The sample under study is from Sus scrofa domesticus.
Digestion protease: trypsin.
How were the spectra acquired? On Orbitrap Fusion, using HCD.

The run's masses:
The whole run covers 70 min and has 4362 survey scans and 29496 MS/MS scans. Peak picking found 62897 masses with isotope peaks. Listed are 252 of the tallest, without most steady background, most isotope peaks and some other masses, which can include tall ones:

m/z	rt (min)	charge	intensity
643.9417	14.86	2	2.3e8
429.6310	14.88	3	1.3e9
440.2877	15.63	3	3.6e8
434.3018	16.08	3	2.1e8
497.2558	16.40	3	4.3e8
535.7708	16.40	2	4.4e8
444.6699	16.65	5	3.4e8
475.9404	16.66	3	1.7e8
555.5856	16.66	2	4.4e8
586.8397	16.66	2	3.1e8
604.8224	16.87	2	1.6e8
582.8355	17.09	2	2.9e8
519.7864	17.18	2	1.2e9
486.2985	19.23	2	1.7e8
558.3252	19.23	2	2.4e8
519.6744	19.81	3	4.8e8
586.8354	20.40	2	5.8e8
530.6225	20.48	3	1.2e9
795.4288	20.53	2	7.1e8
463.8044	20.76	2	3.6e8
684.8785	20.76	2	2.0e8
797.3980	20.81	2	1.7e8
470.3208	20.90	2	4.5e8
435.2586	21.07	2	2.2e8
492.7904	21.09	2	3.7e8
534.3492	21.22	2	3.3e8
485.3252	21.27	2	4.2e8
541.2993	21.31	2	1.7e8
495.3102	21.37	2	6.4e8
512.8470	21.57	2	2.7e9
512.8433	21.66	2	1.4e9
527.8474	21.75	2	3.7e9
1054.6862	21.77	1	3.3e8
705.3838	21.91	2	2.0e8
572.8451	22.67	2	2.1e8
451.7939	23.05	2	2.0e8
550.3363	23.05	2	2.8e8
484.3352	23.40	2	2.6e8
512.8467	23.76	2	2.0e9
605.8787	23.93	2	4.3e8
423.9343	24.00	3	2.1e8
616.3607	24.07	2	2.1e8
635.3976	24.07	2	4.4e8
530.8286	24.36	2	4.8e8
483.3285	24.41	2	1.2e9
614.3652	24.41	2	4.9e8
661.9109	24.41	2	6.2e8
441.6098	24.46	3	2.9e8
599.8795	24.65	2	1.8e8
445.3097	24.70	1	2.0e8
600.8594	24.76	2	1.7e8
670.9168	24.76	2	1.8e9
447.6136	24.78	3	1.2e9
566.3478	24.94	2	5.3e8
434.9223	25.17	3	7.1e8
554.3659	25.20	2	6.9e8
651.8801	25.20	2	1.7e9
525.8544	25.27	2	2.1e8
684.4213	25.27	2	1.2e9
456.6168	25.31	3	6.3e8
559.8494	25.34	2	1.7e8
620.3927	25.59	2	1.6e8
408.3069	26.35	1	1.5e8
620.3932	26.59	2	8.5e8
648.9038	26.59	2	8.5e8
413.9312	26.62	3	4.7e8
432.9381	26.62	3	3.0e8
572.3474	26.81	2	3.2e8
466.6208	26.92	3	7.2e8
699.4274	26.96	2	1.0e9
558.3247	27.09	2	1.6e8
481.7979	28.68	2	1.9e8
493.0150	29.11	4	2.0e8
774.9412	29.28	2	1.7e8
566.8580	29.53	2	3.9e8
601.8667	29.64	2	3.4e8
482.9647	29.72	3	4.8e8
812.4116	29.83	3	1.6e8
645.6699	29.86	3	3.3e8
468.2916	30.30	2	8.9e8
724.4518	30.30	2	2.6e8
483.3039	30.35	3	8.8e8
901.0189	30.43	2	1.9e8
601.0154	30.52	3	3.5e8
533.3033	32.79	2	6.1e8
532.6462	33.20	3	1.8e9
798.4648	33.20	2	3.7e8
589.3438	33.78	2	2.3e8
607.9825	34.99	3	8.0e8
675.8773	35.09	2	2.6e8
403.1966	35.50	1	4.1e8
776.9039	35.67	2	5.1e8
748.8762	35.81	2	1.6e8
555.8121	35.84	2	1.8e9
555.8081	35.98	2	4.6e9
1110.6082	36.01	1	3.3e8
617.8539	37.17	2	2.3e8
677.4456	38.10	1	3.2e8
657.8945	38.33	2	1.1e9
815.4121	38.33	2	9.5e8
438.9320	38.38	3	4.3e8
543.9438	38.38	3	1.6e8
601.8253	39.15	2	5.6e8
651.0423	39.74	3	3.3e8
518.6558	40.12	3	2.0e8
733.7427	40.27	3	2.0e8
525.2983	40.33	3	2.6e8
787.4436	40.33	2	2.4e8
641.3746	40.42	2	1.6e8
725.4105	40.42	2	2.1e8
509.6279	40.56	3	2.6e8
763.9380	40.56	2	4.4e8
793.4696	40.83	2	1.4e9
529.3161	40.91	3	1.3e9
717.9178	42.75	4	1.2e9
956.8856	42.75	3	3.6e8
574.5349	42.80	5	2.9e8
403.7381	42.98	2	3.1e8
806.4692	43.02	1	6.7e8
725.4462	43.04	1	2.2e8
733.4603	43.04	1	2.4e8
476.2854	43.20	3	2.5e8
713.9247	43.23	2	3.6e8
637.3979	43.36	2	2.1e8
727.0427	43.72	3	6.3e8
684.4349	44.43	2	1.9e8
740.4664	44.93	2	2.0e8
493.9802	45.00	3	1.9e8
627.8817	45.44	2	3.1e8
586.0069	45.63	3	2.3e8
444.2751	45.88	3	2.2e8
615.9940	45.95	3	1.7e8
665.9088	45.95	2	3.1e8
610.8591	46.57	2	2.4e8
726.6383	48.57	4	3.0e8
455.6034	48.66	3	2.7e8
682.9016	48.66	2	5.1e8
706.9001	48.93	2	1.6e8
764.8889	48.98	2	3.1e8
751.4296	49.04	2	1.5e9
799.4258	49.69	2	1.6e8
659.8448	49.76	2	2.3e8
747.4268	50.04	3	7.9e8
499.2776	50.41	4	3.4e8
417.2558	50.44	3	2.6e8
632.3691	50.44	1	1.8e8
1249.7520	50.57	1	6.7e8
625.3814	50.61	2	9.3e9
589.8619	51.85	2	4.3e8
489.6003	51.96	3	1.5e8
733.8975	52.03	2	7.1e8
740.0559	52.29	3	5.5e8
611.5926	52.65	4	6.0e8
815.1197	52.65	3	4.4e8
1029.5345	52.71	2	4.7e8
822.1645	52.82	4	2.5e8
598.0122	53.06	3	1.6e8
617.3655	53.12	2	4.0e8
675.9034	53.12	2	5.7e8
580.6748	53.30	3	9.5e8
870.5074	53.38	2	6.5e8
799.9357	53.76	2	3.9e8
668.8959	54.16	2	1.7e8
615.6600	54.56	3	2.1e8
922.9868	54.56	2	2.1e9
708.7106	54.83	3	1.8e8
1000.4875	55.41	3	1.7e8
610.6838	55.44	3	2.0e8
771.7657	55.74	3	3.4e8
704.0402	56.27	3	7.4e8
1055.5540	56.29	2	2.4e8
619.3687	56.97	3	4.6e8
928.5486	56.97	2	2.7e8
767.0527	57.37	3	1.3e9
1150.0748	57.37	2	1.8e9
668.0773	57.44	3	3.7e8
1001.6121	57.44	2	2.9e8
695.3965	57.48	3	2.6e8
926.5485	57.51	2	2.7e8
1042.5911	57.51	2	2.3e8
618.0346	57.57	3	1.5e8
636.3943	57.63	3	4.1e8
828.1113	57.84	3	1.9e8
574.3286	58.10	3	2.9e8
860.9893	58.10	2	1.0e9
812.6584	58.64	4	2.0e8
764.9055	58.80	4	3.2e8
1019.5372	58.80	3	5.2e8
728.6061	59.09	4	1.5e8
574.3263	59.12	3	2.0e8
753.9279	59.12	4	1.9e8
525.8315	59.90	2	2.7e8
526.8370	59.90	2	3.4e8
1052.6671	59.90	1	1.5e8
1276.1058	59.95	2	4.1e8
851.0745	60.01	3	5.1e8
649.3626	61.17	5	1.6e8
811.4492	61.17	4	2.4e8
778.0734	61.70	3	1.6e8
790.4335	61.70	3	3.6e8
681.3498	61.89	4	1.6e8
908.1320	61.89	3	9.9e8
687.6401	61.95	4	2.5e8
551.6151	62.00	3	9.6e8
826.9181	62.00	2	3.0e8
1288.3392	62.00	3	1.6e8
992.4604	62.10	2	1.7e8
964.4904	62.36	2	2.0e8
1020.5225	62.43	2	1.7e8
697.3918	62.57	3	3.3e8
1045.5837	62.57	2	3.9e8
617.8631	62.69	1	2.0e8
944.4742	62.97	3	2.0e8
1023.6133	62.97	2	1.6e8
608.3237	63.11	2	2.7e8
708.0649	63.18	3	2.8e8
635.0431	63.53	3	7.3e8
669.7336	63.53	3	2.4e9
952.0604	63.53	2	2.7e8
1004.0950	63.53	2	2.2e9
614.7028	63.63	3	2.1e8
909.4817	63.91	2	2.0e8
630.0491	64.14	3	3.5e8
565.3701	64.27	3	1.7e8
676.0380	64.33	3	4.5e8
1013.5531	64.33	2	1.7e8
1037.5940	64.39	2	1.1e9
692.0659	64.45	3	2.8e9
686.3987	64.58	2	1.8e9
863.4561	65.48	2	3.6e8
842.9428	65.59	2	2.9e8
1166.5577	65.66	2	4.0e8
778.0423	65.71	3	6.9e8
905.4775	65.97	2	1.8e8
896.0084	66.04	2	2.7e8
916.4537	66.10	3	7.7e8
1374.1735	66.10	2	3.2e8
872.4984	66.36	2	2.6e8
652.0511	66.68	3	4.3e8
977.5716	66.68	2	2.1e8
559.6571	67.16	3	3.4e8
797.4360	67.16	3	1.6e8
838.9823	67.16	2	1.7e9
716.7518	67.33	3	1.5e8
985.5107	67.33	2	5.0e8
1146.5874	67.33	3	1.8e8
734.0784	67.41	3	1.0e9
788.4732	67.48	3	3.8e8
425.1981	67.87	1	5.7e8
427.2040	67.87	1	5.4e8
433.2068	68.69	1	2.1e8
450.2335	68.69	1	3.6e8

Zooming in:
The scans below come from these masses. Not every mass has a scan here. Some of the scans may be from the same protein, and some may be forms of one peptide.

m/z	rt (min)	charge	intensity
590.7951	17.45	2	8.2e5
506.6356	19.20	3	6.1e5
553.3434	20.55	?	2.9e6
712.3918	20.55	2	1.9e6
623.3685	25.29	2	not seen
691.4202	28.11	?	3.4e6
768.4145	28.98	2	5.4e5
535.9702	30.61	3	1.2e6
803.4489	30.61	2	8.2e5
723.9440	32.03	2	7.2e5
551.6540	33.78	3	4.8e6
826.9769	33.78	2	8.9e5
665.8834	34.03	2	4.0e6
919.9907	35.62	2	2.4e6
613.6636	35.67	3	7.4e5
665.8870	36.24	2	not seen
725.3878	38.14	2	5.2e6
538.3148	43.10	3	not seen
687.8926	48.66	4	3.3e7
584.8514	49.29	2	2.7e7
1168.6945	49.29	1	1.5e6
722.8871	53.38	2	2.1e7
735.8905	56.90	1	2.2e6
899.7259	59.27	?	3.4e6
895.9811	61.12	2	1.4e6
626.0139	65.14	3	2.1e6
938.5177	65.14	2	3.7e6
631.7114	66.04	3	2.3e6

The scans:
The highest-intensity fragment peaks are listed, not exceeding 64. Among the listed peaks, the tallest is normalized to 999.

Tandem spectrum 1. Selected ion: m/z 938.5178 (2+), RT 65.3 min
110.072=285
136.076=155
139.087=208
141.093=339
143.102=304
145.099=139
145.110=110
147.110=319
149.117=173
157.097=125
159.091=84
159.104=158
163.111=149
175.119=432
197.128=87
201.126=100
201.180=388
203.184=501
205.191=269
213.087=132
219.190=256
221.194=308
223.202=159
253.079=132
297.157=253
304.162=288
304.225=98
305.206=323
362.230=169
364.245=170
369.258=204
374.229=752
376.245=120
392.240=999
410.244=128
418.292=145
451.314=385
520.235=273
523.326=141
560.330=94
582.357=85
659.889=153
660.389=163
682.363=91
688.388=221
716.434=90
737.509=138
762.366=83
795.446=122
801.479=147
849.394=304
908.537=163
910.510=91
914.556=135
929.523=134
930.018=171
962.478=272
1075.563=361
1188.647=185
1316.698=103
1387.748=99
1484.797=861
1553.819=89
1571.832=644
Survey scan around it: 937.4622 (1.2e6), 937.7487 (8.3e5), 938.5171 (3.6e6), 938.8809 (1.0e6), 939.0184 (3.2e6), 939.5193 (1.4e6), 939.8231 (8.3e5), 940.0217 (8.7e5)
What it could be:
- [iTRAQ8plex]-SPAQILISLESEER: 99%
Protein: Dystrophin (DMD, Q5GN48)
Fragment matches: 175.119 -> y1 +R, 304.162 -> y2 +E, 520.235 -> y4 +SE, 762.366 -> y6 +LE, 849.394 -> y7 +S, 962.478 -> y8 +I, 1075.563 -> y9 +L, 1188.647 -> y10 +I, 1316.698 -> y11 +Q, 1387.748 -> y12 +A, 1484.797 -> y13 +P, 392.240 -> b1 +[iTRAQ8plex]-S, 560.330 -> b3 +PA, 688.388 -> b4 +Q, 801.479 -> b5 +I, 914.556 -> b6 +L, 364.245 -> a1, 929.523 -> prec-H2O^2, 930.018 -> prec-NH3^2, 297.157 -> int. PAQ, 523.326 -> int. PAQIL

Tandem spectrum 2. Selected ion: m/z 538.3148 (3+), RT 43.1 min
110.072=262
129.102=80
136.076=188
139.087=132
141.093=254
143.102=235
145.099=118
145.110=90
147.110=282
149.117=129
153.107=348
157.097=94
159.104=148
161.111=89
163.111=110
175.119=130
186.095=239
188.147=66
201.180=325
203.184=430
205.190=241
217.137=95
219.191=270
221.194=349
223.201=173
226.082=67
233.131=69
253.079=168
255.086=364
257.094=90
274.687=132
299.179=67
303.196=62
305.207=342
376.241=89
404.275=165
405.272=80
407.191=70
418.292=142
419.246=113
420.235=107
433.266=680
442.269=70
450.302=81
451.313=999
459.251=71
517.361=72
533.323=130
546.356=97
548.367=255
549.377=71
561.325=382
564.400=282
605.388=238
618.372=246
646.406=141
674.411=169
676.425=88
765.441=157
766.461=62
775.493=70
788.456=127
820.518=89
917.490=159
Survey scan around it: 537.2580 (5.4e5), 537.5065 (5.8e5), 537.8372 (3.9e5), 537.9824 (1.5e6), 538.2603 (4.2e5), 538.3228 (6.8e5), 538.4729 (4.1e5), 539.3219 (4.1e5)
What it could be:
- [iTRAQ8plex]-QQLNEMLK[iTRAQ8plex] as its M+1 isotope: 99%
Protein: Dystrophin (DMD, Q5GN48)
Fragment matches: 451.313 -> y1 +K[iTRAQ8plex], 564.400 -> y2 +L, 433.266 -> b1 +[iTRAQ8plex]-Q, 561.325 -> b2 +Q, 674.411 -> b3 +L, 788.456 -> b4 +N, 917.490 -> b5 +E, 405.272 -> a1, 533.323 -> a2, 646.406 -> a3, 305.207 -> tag ion

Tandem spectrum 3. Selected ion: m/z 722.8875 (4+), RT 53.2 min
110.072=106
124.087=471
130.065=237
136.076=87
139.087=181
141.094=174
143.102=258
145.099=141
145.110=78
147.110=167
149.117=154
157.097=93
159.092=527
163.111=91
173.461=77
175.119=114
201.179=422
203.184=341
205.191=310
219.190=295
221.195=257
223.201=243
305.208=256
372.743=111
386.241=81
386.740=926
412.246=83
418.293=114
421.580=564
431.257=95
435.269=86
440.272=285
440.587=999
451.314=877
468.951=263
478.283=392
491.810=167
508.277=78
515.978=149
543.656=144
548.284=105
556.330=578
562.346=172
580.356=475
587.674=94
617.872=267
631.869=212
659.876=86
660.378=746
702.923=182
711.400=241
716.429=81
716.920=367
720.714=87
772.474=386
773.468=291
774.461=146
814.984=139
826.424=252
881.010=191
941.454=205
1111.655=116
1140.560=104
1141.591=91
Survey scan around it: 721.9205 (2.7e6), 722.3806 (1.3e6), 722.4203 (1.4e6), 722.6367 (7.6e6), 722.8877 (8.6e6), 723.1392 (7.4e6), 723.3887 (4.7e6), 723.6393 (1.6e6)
What it could be: no confident match

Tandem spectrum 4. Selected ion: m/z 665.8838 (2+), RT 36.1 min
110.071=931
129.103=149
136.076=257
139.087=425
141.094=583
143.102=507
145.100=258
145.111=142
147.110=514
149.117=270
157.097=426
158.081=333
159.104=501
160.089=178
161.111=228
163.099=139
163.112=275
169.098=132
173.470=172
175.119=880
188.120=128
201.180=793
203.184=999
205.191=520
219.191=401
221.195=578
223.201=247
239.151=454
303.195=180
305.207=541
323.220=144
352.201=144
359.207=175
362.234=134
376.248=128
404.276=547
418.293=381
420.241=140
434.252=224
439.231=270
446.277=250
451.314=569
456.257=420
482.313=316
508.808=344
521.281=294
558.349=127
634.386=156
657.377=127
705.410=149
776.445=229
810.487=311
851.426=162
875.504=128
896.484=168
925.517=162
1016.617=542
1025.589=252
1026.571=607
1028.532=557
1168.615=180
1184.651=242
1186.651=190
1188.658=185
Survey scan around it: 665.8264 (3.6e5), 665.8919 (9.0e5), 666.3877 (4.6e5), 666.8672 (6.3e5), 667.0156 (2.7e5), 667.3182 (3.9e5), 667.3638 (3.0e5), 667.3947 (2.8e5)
What it could be:
- [iTRAQ8plex]-TDLAAVPPSR: 90%
Protein: Isovaleryl-CoA dehydrogenase, mitochondrial (KNSTRN, A0A8D1RIZ9)
Fragment matches: 175.119 -> y1 +R, 359.207 -> y3 +PS, 456.257 -> y4 +P, 810.487 -> y8, 925.517 -> y9 +D, 521.281 -> b2 +[iTRAQ8plex]-TD, 705.410 -> b4 +LA, 776.445 -> b5 +A, 875.504 -> b6 +V, 439.231 -> y4-NH3, 657.377 -> prec-NH3^2

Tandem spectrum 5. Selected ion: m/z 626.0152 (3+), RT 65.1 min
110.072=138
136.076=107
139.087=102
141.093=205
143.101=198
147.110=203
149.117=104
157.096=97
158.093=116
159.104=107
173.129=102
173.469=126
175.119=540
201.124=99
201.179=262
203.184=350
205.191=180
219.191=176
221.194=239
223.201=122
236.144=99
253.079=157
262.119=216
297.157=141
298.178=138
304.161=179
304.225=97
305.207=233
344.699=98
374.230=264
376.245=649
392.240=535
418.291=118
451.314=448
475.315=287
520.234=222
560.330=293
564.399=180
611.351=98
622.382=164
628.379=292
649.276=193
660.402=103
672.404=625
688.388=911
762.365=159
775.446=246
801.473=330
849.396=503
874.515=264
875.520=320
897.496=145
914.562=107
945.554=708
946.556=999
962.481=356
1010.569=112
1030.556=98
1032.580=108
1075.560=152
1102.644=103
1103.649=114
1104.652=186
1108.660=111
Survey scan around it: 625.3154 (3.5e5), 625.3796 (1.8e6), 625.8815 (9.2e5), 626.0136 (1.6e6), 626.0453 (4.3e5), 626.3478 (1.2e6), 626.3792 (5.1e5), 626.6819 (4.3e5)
Same neutral mass as scan 1, at another charge and at about the same time. The peaks in common include that scan's b6, y1, y2, y4, y6, y7, y8 and y9.
What it could be:
- [iTRAQ8plex]-SPAQILISLESEER: 99%
Protein: Dystrophin (DMD, Q5GN48)
Fragment matches: 175.119 -> y1 +R, 304.161 -> y2 +E, 520.234 -> y4 +SE, 649.276 -> y5 +E, 762.365 -> y6 +L, 849.396 -> y7 +S, 962.481 -> y8 +I, 1075.560 -> y9 +L, 392.240 -> b1 +[iTRAQ8plex]-S, 560.330 -> b3 +PA, 688.388 -> b4 +Q, 801.473 -> b5 +I, 914.562 -> b6 +L, 158.093 -> y1-NH3, 297.157 -> int. PAQ

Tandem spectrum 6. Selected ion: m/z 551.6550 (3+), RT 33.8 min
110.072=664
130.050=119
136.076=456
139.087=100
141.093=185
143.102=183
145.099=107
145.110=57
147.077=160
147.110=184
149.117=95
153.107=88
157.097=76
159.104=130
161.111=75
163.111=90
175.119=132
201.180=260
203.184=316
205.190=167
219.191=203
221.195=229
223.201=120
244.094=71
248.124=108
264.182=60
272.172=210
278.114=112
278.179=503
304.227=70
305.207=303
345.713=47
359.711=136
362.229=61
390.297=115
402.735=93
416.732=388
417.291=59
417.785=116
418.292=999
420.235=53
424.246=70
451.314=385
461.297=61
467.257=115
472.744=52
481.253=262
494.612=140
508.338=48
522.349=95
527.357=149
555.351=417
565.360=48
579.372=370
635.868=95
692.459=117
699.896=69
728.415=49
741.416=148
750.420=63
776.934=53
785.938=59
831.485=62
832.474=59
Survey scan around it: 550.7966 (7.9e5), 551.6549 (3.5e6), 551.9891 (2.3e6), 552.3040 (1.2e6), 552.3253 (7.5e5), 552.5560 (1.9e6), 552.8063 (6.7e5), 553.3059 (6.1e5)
What it could be:
- [iTRAQ8plex]-LHYNELGAK[iTRAQ8plex]: 99%
Protein: Dystrophin (DMD, Q5GN48)
Fragment matches: 451.314 -> y1 +K[iTRAQ8plex], 522.349 -> y2 +A, 579.372 -> y3 +G, 692.459 -> y4 +L, 418.292 -> b1 +[iTRAQ8plex]-L, 555.351 -> b2 +H, 278.179 -> b2^2, 359.711 -> b3^2 +Y, 416.732 -> b4^2 +N, 481.253 -> b5^2 +E, 402.735 -> y5-NH3^2, 472.744 -> b5-NH3^2, 390.297 -> a1, 527.357 -> a2, 110.072 -> immonium H, 136.076 -> immonium Y

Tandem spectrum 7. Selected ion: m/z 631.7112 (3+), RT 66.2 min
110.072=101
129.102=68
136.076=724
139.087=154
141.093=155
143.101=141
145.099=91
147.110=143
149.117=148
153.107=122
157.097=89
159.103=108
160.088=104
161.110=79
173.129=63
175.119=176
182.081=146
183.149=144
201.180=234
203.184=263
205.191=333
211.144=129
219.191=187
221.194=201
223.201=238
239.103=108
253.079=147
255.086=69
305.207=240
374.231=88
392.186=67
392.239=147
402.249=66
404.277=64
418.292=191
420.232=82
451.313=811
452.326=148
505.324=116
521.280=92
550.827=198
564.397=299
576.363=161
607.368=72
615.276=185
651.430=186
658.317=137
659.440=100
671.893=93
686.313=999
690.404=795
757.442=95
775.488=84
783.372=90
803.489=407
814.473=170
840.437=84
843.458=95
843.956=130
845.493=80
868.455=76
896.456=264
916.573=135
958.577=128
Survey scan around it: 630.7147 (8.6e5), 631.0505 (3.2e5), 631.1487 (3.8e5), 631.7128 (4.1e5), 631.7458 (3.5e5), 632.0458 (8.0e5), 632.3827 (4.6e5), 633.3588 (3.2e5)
What it could be:
- [iTRAQ8plex]-SLANIIYYSLK[iTRAQ8plex]: 99%
Protein: ATP synthase subunit gamma (ATP5C1, A0A0B8RW24)
Fragment matches: 451.313 -> y1 +K[iTRAQ8plex], 564.397 -> y2 +L, 651.430 -> y3 +S, 392.239 -> b1 +[iTRAQ8plex]-S, 505.324 -> b2 +L, 576.363 -> b3 +A, 690.404 -> b4 +N, 803.489 -> b5 +I, 916.573 -> b6 +I, 775.488 -> a5, 136.076 -> immonium Y

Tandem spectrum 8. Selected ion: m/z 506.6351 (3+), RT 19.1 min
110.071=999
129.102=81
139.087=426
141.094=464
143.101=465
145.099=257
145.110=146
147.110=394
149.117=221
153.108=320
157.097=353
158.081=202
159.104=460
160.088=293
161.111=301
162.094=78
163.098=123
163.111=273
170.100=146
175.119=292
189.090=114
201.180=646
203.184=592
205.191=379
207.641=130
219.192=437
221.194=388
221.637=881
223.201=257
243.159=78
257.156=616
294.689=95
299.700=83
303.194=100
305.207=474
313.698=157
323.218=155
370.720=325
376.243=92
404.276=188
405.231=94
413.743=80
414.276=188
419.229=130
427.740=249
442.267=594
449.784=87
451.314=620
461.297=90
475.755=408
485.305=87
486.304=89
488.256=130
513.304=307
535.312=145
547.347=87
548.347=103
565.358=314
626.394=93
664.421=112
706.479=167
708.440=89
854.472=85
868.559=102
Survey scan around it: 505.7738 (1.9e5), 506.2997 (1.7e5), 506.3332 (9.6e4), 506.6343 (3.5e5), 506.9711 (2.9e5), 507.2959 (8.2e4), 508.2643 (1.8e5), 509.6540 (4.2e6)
What it could be:
- [iTRAQ8plex]-HALNNVNK[iTRAQ8plex]: 99%
Protein: Dystrophin (DMD, Q5GN48)
Fragment matches: 451.314 -> y1 +K[iTRAQ8plex], 565.358 -> y2 +N, 664.421 -> y3 +V, 442.267 -> b1 +[iTRAQ8plex]-H, 221.637 -> b1^2, 513.304 -> b2 +A, 257.156 -> b2^2, 626.394 -> b3 +L, 313.698 -> b3^2, 370.720 -> b4^2 +N, 854.472 -> b5 +N, 427.740 -> b5^2, 547.347 -> y2-H2O, 419.229 -> b5-NH3^2, 414.276 -> a1, 485.305 -> a2, 110.071 -> immonium H

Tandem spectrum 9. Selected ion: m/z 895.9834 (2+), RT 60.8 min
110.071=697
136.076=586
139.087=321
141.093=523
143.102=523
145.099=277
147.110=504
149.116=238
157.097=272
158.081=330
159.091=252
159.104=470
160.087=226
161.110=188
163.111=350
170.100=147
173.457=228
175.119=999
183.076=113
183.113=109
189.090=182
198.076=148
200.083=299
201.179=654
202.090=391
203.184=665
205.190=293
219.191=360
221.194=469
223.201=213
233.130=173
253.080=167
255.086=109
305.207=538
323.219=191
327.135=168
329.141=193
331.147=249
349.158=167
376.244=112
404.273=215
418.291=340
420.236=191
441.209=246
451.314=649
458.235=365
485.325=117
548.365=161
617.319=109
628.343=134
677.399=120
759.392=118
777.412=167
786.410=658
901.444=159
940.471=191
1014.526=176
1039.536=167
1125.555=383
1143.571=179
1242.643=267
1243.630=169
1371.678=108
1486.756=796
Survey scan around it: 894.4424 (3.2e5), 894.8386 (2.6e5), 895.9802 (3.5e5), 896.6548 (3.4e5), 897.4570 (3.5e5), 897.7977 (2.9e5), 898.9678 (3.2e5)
What it could be:
- [iTRAQ8plex]-PFVELDTNLPADR: 99%
Protein: D-dopachrome decarboxylase (DDT, A0A8W4FG18)
Fragment matches: 175.119 -> y1 +R, 458.235 -> y4 +PAD, 786.410 -> y7 +TNL, 901.444 -> y8 +D, 1014.526 -> y9 +L, 1143.571 -> y10 +E, 1242.643 -> y11 +V, 441.209 -> y4-NH3, 1125.555 -> y10-H2O, 1371.678 -> y12-H2O

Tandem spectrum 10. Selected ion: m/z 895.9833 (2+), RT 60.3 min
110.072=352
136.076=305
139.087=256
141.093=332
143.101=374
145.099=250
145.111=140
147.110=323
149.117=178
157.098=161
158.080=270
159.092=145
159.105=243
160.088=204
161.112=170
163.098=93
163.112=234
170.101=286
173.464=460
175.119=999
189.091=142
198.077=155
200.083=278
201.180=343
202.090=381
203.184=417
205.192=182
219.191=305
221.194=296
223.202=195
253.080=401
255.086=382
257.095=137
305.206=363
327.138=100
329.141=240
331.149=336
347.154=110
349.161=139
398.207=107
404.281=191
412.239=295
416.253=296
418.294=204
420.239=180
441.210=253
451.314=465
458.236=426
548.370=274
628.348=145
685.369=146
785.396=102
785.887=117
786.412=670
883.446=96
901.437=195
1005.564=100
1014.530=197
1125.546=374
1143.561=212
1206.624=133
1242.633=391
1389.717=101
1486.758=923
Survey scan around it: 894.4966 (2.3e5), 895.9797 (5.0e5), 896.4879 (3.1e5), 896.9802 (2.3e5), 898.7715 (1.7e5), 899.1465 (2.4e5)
Same precursor as scan 9 and at about the same time. Recurring here: that scan's y1, y4, y7, y8, y9, y10 and y11.
What it could be:
- [iTRAQ8plex]-PFVELDTNLPADR: 99%
Protein: D-dopachrome decarboxylase (DDT, A0A8W4FG18)
Fragment matches: 175.119 -> y1 +R, 458.236 -> y4 +PAD, 685.369 -> y6 +NL, 786.412 -> y7 +T, 901.437 -> y8 +D, 1014.530 -> y9 +L, 1143.561 -> y10 +E, 1242.633 -> y11 +V, 1389.717 -> y12 +F, 1005.564 -> b6, 441.210 -> y4-NH3, 1125.546 -> y10-H2O

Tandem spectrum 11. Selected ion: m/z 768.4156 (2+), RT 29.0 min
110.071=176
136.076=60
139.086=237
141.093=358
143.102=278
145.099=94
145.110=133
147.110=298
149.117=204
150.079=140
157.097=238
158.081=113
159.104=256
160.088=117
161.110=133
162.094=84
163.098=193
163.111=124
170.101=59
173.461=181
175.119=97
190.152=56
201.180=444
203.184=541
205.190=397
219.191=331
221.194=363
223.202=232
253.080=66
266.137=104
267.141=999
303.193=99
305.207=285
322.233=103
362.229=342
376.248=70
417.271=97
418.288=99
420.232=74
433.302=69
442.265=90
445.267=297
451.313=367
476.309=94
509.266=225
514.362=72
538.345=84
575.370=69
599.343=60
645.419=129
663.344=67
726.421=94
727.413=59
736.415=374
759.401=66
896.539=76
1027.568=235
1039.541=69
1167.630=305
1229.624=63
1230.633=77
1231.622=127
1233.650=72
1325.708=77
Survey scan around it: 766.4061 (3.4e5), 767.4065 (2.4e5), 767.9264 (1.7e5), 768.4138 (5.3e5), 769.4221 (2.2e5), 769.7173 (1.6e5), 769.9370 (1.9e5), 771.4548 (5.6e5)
What it could be:
- [iTRAQ8plex]-GM[Oxidation]PGFSTSK[iTRAQ8plex]: 80%
Protein: Isovaleryl-CoA dehydrogenase, mitochondrial (KNSTRN, A0A8D1RIZ9), if the peptide is right
Fragment matches: 451.313 -> y1 +K[iTRAQ8plex], 538.345 -> y2 +S, 726.421 -> y4 +ST, 1027.568 -> y7 +PGF, 362.229 -> b1 +[iTRAQ8plex]-G, 509.266 -> b2 +M[Oxidation], 663.344 -> b4 +PG, 433.302 -> y1-H2O, 445.267 -> b2-CH4SO, 599.343 -> b4-CH4SO, 736.415 -> prec-CH4SO^2, 759.401 -> prec-H2O^2

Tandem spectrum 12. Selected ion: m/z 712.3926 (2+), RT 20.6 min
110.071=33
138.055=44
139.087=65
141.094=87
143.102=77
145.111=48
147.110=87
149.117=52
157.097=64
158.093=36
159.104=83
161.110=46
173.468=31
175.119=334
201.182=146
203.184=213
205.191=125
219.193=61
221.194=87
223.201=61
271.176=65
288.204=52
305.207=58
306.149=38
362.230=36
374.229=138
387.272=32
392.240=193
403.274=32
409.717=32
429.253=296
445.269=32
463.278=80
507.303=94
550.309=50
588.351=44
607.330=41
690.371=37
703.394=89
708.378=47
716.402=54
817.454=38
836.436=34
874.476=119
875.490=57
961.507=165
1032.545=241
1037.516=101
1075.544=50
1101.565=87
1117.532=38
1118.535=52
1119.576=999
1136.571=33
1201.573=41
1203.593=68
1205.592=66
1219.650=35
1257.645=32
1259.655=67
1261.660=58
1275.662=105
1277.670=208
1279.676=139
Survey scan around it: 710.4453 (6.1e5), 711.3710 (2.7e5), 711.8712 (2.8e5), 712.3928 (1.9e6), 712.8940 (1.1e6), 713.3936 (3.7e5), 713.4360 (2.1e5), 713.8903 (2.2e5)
What it could be:
- [iTRAQ8plex]-SASGTQSNVLR: 99%
Protein: Complement component C7 (C7, Q9TUQ3)
Fragment matches: 175.119 -> y1 +R, 288.204 -> y2 +L, 387.272 -> y3 +V, 588.351 -> y5 +SN, 716.402 -> y6 +Q, 817.454 -> y7 +T, 874.476 -> y8 +G, 961.507 -> y9 +S, 1032.545 -> y10 +A, 392.240 -> b1 +[iTRAQ8plex]-S, 463.278 -> b2 +A, 550.309 -> b3 +S, 607.330 -> b4 +G, 708.378 -> b5 +T, 836.436 -> b6 +Q, 1037.516 -> b8 +SN, 1136.571 -> b9 +V, 158.093 -> y1-NH3, 271.176 -> y2-NH3, 445.269 -> b2-H2O, 690.371 -> b5-H2O, 1119.576 -> b9-NH3, 703.394 -> prec-H2O^2

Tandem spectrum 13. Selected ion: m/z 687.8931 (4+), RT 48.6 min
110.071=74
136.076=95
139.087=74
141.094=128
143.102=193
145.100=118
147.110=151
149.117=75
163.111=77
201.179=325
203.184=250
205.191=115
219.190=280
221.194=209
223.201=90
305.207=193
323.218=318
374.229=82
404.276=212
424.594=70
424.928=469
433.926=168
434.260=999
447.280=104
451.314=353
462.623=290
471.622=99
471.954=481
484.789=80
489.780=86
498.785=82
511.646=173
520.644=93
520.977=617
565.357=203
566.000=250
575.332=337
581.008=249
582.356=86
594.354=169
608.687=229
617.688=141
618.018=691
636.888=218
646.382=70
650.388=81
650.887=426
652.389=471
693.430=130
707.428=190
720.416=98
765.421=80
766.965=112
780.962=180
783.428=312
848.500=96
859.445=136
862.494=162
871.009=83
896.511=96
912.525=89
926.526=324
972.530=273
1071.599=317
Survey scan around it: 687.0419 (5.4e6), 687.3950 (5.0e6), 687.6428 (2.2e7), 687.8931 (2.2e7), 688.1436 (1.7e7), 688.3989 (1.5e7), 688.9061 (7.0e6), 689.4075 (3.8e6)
What it could be: no peptide assigned

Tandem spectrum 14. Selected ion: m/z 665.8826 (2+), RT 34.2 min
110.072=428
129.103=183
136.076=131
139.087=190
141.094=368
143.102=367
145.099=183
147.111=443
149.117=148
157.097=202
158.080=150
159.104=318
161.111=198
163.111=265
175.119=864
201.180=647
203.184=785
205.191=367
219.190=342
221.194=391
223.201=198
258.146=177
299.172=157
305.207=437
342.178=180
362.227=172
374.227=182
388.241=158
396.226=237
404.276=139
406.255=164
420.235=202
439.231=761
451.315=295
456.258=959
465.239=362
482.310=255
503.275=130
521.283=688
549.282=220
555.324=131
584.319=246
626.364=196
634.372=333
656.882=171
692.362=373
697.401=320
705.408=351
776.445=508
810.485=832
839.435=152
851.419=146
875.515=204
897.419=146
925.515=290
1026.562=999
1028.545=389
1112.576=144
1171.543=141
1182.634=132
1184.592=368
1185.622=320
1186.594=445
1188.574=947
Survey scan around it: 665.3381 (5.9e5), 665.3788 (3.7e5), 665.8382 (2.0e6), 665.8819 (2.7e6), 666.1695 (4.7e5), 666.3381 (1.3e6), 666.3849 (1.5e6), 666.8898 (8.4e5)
The same precursor as scan 4, but 2 min earlier. Recurring here: that scan's b2, b4, b5, b6, y1, y4, y8 and y9.
What it could be:
- [iTRAQ8plex]-TDLAAVPPSR: 99%
Protein: Isovaleryl-CoA dehydrogenase, mitochondrial (KNSTRN, A0A8D1RIZ9)
Fragment matches: 175.119 -> y1 +R, 456.258 -> y4 +PPS, 555.324 -> y5 +V, 626.364 -> y6 +A, 697.401 -> y7 +A, 810.485 -> y8 +L, 925.515 -> y9 +D, 521.283 -> b2 +[iTRAQ8plex]-TD, 634.372 -> b3 +L, 705.408 -> b4 +A, 776.445 -> b5 +A, 875.515 -> b6 +V, 342.178 -> y3-NH3, 439.231 -> y4-NH3, 503.275 -> b2-H2O, 656.882 -> prec-H2O^2

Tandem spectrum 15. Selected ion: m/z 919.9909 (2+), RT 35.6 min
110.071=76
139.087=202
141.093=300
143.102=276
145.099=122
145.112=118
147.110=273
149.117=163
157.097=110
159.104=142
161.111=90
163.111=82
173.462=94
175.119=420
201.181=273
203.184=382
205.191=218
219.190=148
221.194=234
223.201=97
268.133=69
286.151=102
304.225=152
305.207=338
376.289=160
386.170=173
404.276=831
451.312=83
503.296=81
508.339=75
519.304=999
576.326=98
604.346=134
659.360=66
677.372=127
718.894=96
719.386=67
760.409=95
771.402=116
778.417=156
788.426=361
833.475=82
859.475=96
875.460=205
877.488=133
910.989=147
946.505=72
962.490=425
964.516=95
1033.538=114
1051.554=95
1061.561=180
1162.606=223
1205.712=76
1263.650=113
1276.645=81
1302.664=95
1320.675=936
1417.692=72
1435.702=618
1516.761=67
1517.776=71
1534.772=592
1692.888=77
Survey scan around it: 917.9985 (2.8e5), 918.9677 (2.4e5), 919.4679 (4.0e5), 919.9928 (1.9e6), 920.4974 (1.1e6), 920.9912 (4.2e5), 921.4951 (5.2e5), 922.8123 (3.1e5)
What it could be:
- [iTRAQ8plex]-VN[Deamidated]GTTVSSPSTSLQR: 99%
Protein: Dystrophin (DMD, Q5GN48)
Fragment matches: 175.119 -> y1 +R, 503.296 -> y4 +SLQ, 604.346 -> y5 +T, 788.426 -> y7 +PS, 875.460 -> y8 +S, 962.490 -> y9 +S, 1061.561 -> y10 +V, 1162.606 -> y11 +T, 1263.650 -> y12 +T, 1320.675 -> y13 +G, 1435.702 -> y14 +N[Deamidated], 404.276 -> b1 +[iTRAQ8plex]-V, 519.304 -> b2 +N[Deamidated], 576.326 -> b3 +G, 677.372 -> b4 +T, 778.417 -> b5 +T, 877.488 -> b6 +V, 964.516 -> b7 +S, 1051.554 -> b8 +S, 286.151 -> y2-NH3, 771.402 -> y7-NH3, 1302.664 -> y13-H2O, 1417.692 -> y14-H2O, 659.360 -> b4-H2O, 760.409 -> b5-H2O, 859.475 -> b6-H2O, 946.505 -> b7-H2O, 1033.538 -> b8-H2O, 376.289 -> a1, 910.989 -> prec-H2O^2

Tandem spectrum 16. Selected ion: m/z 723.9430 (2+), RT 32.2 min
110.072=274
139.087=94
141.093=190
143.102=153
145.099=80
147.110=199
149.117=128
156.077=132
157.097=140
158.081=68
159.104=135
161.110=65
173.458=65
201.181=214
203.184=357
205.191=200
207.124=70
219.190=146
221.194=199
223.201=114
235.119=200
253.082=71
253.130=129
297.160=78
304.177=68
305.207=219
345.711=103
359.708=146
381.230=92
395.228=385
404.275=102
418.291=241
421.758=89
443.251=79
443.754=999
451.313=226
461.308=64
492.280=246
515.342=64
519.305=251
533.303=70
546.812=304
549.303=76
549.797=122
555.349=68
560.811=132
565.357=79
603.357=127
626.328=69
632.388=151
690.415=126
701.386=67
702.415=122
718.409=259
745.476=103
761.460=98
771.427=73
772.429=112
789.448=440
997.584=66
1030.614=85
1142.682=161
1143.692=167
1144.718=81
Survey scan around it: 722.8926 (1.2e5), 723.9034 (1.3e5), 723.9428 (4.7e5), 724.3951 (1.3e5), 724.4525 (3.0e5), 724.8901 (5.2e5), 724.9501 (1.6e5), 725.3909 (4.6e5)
What it could be:
- [iTRAQ8plex]-VDIIHNK[iTRAQ8plex]: 80%
Protein: Dystrophin (DMD, Q5GN48), if the peptide is right
Fragment matches: 451.313 -> y1 +K[iTRAQ8plex], 565.357 -> y2 +N, 702.415 -> y3 +H, 404.275 -> b1 +[iTRAQ8plex]-V, 519.305 -> b2 +D, 632.388 -> b3 +I, 745.476 -> b4 +I, 110.072 -> immonium H

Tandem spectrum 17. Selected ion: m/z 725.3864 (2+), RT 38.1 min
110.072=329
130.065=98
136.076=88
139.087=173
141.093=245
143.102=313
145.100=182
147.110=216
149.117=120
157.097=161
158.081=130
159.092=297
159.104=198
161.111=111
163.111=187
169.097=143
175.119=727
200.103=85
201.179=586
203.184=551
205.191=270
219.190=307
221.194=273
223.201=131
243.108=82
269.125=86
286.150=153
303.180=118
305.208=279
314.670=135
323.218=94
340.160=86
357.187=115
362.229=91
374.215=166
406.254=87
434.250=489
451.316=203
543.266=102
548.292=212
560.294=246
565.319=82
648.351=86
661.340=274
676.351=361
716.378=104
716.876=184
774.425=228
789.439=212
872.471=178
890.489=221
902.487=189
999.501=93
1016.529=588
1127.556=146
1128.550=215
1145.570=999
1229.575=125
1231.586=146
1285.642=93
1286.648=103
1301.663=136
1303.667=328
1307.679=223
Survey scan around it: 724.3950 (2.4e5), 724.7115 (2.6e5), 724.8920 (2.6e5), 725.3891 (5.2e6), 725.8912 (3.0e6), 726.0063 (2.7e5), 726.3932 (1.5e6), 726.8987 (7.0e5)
What it could be:
- [iTRAQ8plex]-ENQLTWAQR: 99%
Protein: maleylacetoacetate isomerase (GSTZ1, A0A8D1MYG3)
Fragment matches: 175.119 -> y1 +R, 303.180 -> y2 +Q, 374.215 -> y3 +A, 560.294 -> y4 +W, 661.340 -> y5 +T, 774.425 -> y6 +L, 902.487 -> y7 +Q, 1016.529 -> y8 +N, 434.250 -> b1 +[iTRAQ8plex]-E, 548.292 -> b2 +N, 676.351 -> b3 +Q, 789.439 -> b4 +L, 890.489 -> b5 +T, 286.150 -> y2-NH3, 357.187 -> y3-NH3, 543.266 -> y4-NH3, 999.501 -> y8-NH3, 872.471 -> b5-H2O, 406.254 -> a1, 716.378 -> prec-H2O^2, 716.876 -> prec-NH3^2, 159.092 -> immonium W

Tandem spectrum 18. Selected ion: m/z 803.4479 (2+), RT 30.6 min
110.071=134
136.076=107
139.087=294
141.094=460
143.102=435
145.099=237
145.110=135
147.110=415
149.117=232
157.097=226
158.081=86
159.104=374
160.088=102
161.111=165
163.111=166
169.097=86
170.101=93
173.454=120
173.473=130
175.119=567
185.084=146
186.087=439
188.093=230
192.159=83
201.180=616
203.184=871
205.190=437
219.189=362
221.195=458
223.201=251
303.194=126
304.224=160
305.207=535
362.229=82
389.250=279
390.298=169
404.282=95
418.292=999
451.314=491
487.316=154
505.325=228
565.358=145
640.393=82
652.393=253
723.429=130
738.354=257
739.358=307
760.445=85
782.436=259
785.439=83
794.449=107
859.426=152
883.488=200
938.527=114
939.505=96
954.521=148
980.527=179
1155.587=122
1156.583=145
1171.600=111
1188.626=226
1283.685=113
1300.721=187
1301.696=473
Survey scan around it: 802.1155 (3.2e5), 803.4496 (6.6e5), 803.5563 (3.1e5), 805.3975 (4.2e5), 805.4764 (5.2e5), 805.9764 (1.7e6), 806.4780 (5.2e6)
What it could be:
- [iTRAQ8plex]-LSYNTASNK[iTRAQ8plex]: 99%
Protein: Large ribosomal subunit protein eL34 (RPL34, Q29223)
Fragment matches: 451.314 -> y1 +K[iTRAQ8plex], 565.358 -> y2 +N, 652.393 -> y3 +S, 723.429 -> y4 +A, 938.527 -> y6 +NT, 1188.626 -> y8 +SY, 418.292 -> b1 +[iTRAQ8plex]-L, 505.325 -> b2 +S, 782.436 -> b4 +YN, 883.488 -> b5 +T, 954.521 -> b6 +A, 1155.587 -> b8 +SN, 1171.600 -> y8-NH3, 487.316 -> b2-H2O, 390.298 -> a1, 640.393 -> a3, 794.449 -> prec-H2O^2, 136.076 -> immonium Y, 1156.583 -> b8+i

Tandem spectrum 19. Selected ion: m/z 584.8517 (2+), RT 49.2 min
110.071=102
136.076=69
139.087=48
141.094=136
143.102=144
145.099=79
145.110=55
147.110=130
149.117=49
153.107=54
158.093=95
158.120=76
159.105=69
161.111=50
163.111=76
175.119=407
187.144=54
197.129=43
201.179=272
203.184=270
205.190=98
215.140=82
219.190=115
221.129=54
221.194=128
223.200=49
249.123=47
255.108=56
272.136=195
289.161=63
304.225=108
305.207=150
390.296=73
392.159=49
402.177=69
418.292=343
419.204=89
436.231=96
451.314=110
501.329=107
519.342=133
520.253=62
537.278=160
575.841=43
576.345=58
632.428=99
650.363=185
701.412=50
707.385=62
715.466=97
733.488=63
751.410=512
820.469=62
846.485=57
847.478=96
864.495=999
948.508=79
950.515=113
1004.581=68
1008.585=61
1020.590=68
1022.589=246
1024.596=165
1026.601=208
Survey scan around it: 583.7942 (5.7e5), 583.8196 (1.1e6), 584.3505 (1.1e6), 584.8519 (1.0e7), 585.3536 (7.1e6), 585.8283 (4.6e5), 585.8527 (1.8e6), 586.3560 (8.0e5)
What it could be:
- [iTRAQ8plex]-LTLTFNR: 99%
Protein: ATP synthase subunit gamma (ATP5C1, A0A0B8RW24)
Fragment matches: 175.119 -> y1 +R, 289.161 -> y2 +N, 436.231 -> y3 +F, 537.278 -> y4 +T, 650.363 -> y5 +L, 751.410 -> y6 +T, 418.292 -> b1 +[iTRAQ8plex]-L, 519.342 -> b2 +T, 632.428 -> b3 +L, 158.093 -> y1-NH3, 272.136 -> y2-NH3, 419.204 -> y3-NH3, 520.253 -> y4-NH3, 501.329 -> b2-H2O, 715.466 -> b4-H2O, 576.345 -> prec-NH3^2

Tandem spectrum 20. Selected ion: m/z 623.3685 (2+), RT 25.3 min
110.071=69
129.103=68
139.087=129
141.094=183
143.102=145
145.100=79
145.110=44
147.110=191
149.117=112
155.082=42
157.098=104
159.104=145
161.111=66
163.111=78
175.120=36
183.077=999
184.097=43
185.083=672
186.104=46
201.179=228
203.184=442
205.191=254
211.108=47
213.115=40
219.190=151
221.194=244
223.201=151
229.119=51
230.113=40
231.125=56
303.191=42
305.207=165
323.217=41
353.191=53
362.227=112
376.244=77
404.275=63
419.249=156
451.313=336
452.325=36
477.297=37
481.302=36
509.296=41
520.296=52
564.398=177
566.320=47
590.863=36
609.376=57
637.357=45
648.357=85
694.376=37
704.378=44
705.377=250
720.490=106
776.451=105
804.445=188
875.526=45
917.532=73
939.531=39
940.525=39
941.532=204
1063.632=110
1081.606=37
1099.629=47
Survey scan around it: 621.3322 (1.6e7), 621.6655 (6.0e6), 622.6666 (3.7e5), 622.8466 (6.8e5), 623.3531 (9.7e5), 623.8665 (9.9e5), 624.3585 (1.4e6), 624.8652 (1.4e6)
What it could be:
- [iTRAQ8plex]-GFAGGTK[iTRAQ8plex]: 65%
Protein: Tuftelin-interacting protein 11 (TFIP11, Q06AK6), if the peptide is right
Fragment matches: 451.313 -> y1 +K[iTRAQ8plex], 609.376 -> y3 +GT, 362.227 -> b1 +[iTRAQ8plex]-G, 509.296 -> b2 +F, 637.357 -> b4 +AG, 694.376 -> b5 +G, 481.302 -> a2, 305.207 -> tag ion

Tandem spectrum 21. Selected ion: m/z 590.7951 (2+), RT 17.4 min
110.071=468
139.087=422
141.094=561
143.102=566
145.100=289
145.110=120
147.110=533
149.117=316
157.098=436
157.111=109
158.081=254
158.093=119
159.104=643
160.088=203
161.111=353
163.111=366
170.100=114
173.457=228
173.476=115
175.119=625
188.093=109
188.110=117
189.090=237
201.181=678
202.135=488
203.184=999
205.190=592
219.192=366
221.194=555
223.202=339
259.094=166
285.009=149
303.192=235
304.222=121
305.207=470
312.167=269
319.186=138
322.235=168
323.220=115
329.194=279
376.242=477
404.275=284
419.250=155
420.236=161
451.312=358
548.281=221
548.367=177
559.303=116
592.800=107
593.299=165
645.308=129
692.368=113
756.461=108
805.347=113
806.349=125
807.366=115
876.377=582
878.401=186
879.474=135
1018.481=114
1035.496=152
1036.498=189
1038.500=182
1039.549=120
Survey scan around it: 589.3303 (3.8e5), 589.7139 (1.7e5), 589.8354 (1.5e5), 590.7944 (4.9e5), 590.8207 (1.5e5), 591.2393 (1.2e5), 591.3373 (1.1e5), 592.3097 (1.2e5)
What it could be:
- [iTRAQ8plex]-AC[Carbamidomethyl]GVC[Carbamidomethyl]PGR: 80%
Protein: Large ribosomal subunit protein eL34 (RPL34, Q29223), if the peptide is right
Fragment matches: 175.119 -> y1 +R, 329.194 -> y3 +PG, 645.308 -> y6 +GVC[Carbamidomethyl], 805.347 -> y7 +C[Carbamidomethyl], 376.242 -> b1 +[iTRAQ8plex]-A, 593.299 -> b3 +C[Carbamidomethyl]G, 692.368 -> b4 +V, 158.093 -> y1-NH3, 312.167 -> y3-NH3

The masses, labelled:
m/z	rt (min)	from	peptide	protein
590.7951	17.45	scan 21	[iTRAQ8plex]-AC[Carbamidomethyl]GVC[Carbamidomethyl]PGR (uncertain)	RPL34, if the peptide is right
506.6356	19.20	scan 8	[iTRAQ8plex]-HALNNVNK[iTRAQ8plex]	DMD
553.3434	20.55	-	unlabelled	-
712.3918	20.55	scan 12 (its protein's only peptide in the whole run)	[iTRAQ8plex]-SASGTQSNVLR	C7 (rests on one peptide)
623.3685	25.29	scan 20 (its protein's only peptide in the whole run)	[iTRAQ8plex]-GFAGGTK[iTRAQ8plex] (uncertain)	TFIP11, if the peptide is right (rests on one peptide)
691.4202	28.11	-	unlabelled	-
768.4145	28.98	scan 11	[iTRAQ8plex]-GM[Oxidation]PGFSTSK[iTRAQ8plex] (uncertain)	KNSTRN, if the peptide is right
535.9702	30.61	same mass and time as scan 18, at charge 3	[iTRAQ8plex]-LSYNTASNK[iTRAQ8plex]	RPL34
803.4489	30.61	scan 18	[iTRAQ8plex]-LSYNTASNK[iTRAQ8plex]	RPL34
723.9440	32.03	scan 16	[iTRAQ8plex]-VDIIHNK[iTRAQ8plex] (uncertain)	DMD, if the peptide is right
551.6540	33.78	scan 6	[iTRAQ8plex]-LHYNELGAK[iTRAQ8plex]	DMD
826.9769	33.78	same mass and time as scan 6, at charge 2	[iTRAQ8plex]-LHYNELGAK[iTRAQ8plex]	DMD
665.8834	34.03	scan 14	[iTRAQ8plex]-TDLAAVPPSR	KNSTRN
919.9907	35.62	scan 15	[iTRAQ8plex]-VN[Deamidated]GTTVSSPSTSLQR	DMD
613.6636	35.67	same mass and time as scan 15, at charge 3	[iTRAQ8plex]-VN[Deamidated]GTTVSSPSTSLQR	DMD
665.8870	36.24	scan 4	[iTRAQ8plex]-TDLAAVPPSR	KNSTRN
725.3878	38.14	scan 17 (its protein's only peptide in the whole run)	[iTRAQ8plex]-ENQLTWAQR	GSTZ1 (rests on one peptide)
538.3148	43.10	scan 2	[iTRAQ8plex]-QQLNEMLK[iTRAQ8plex] as its M+1 isotope	DMD
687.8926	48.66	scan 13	unlabelled	-
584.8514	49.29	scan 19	[iTRAQ8plex]-LTLTFNR	ATP5C1
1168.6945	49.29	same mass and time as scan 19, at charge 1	[iTRAQ8plex]-LTLTFNR	ATP5C1
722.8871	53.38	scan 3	unlabelled	-
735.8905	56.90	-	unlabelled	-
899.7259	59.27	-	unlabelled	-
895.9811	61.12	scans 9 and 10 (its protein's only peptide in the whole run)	[iTRAQ8plex]-PFVELDTNLPADR	DDT (rests on one peptide)
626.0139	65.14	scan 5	[iTRAQ8plex]-SPAQILISLESEER	DMD
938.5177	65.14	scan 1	[iTRAQ8plex]-SPAQILISLESEER	DMD
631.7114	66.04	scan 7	[iTRAQ8plex]-SLANIIYYSLK[iTRAQ8plex]	ATP5C1

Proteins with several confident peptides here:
- Scans 1, 2, 5, 6, 8 and 15: 5 peptides of Dystrophin (DMD, Q5GN48). These scans cover residues 68-75, 1546-1554, 2562-2569, 3479-3492 and 3595-3609 of its 3674 residues. Scan 16 may belong here too.
- Scans 7 and 19: 2 peptides of ATP synthase subunit gamma (ATP5C1, A0A0B8RW24). These scans cover residues 233-243 and 271-277 of its 298 residues.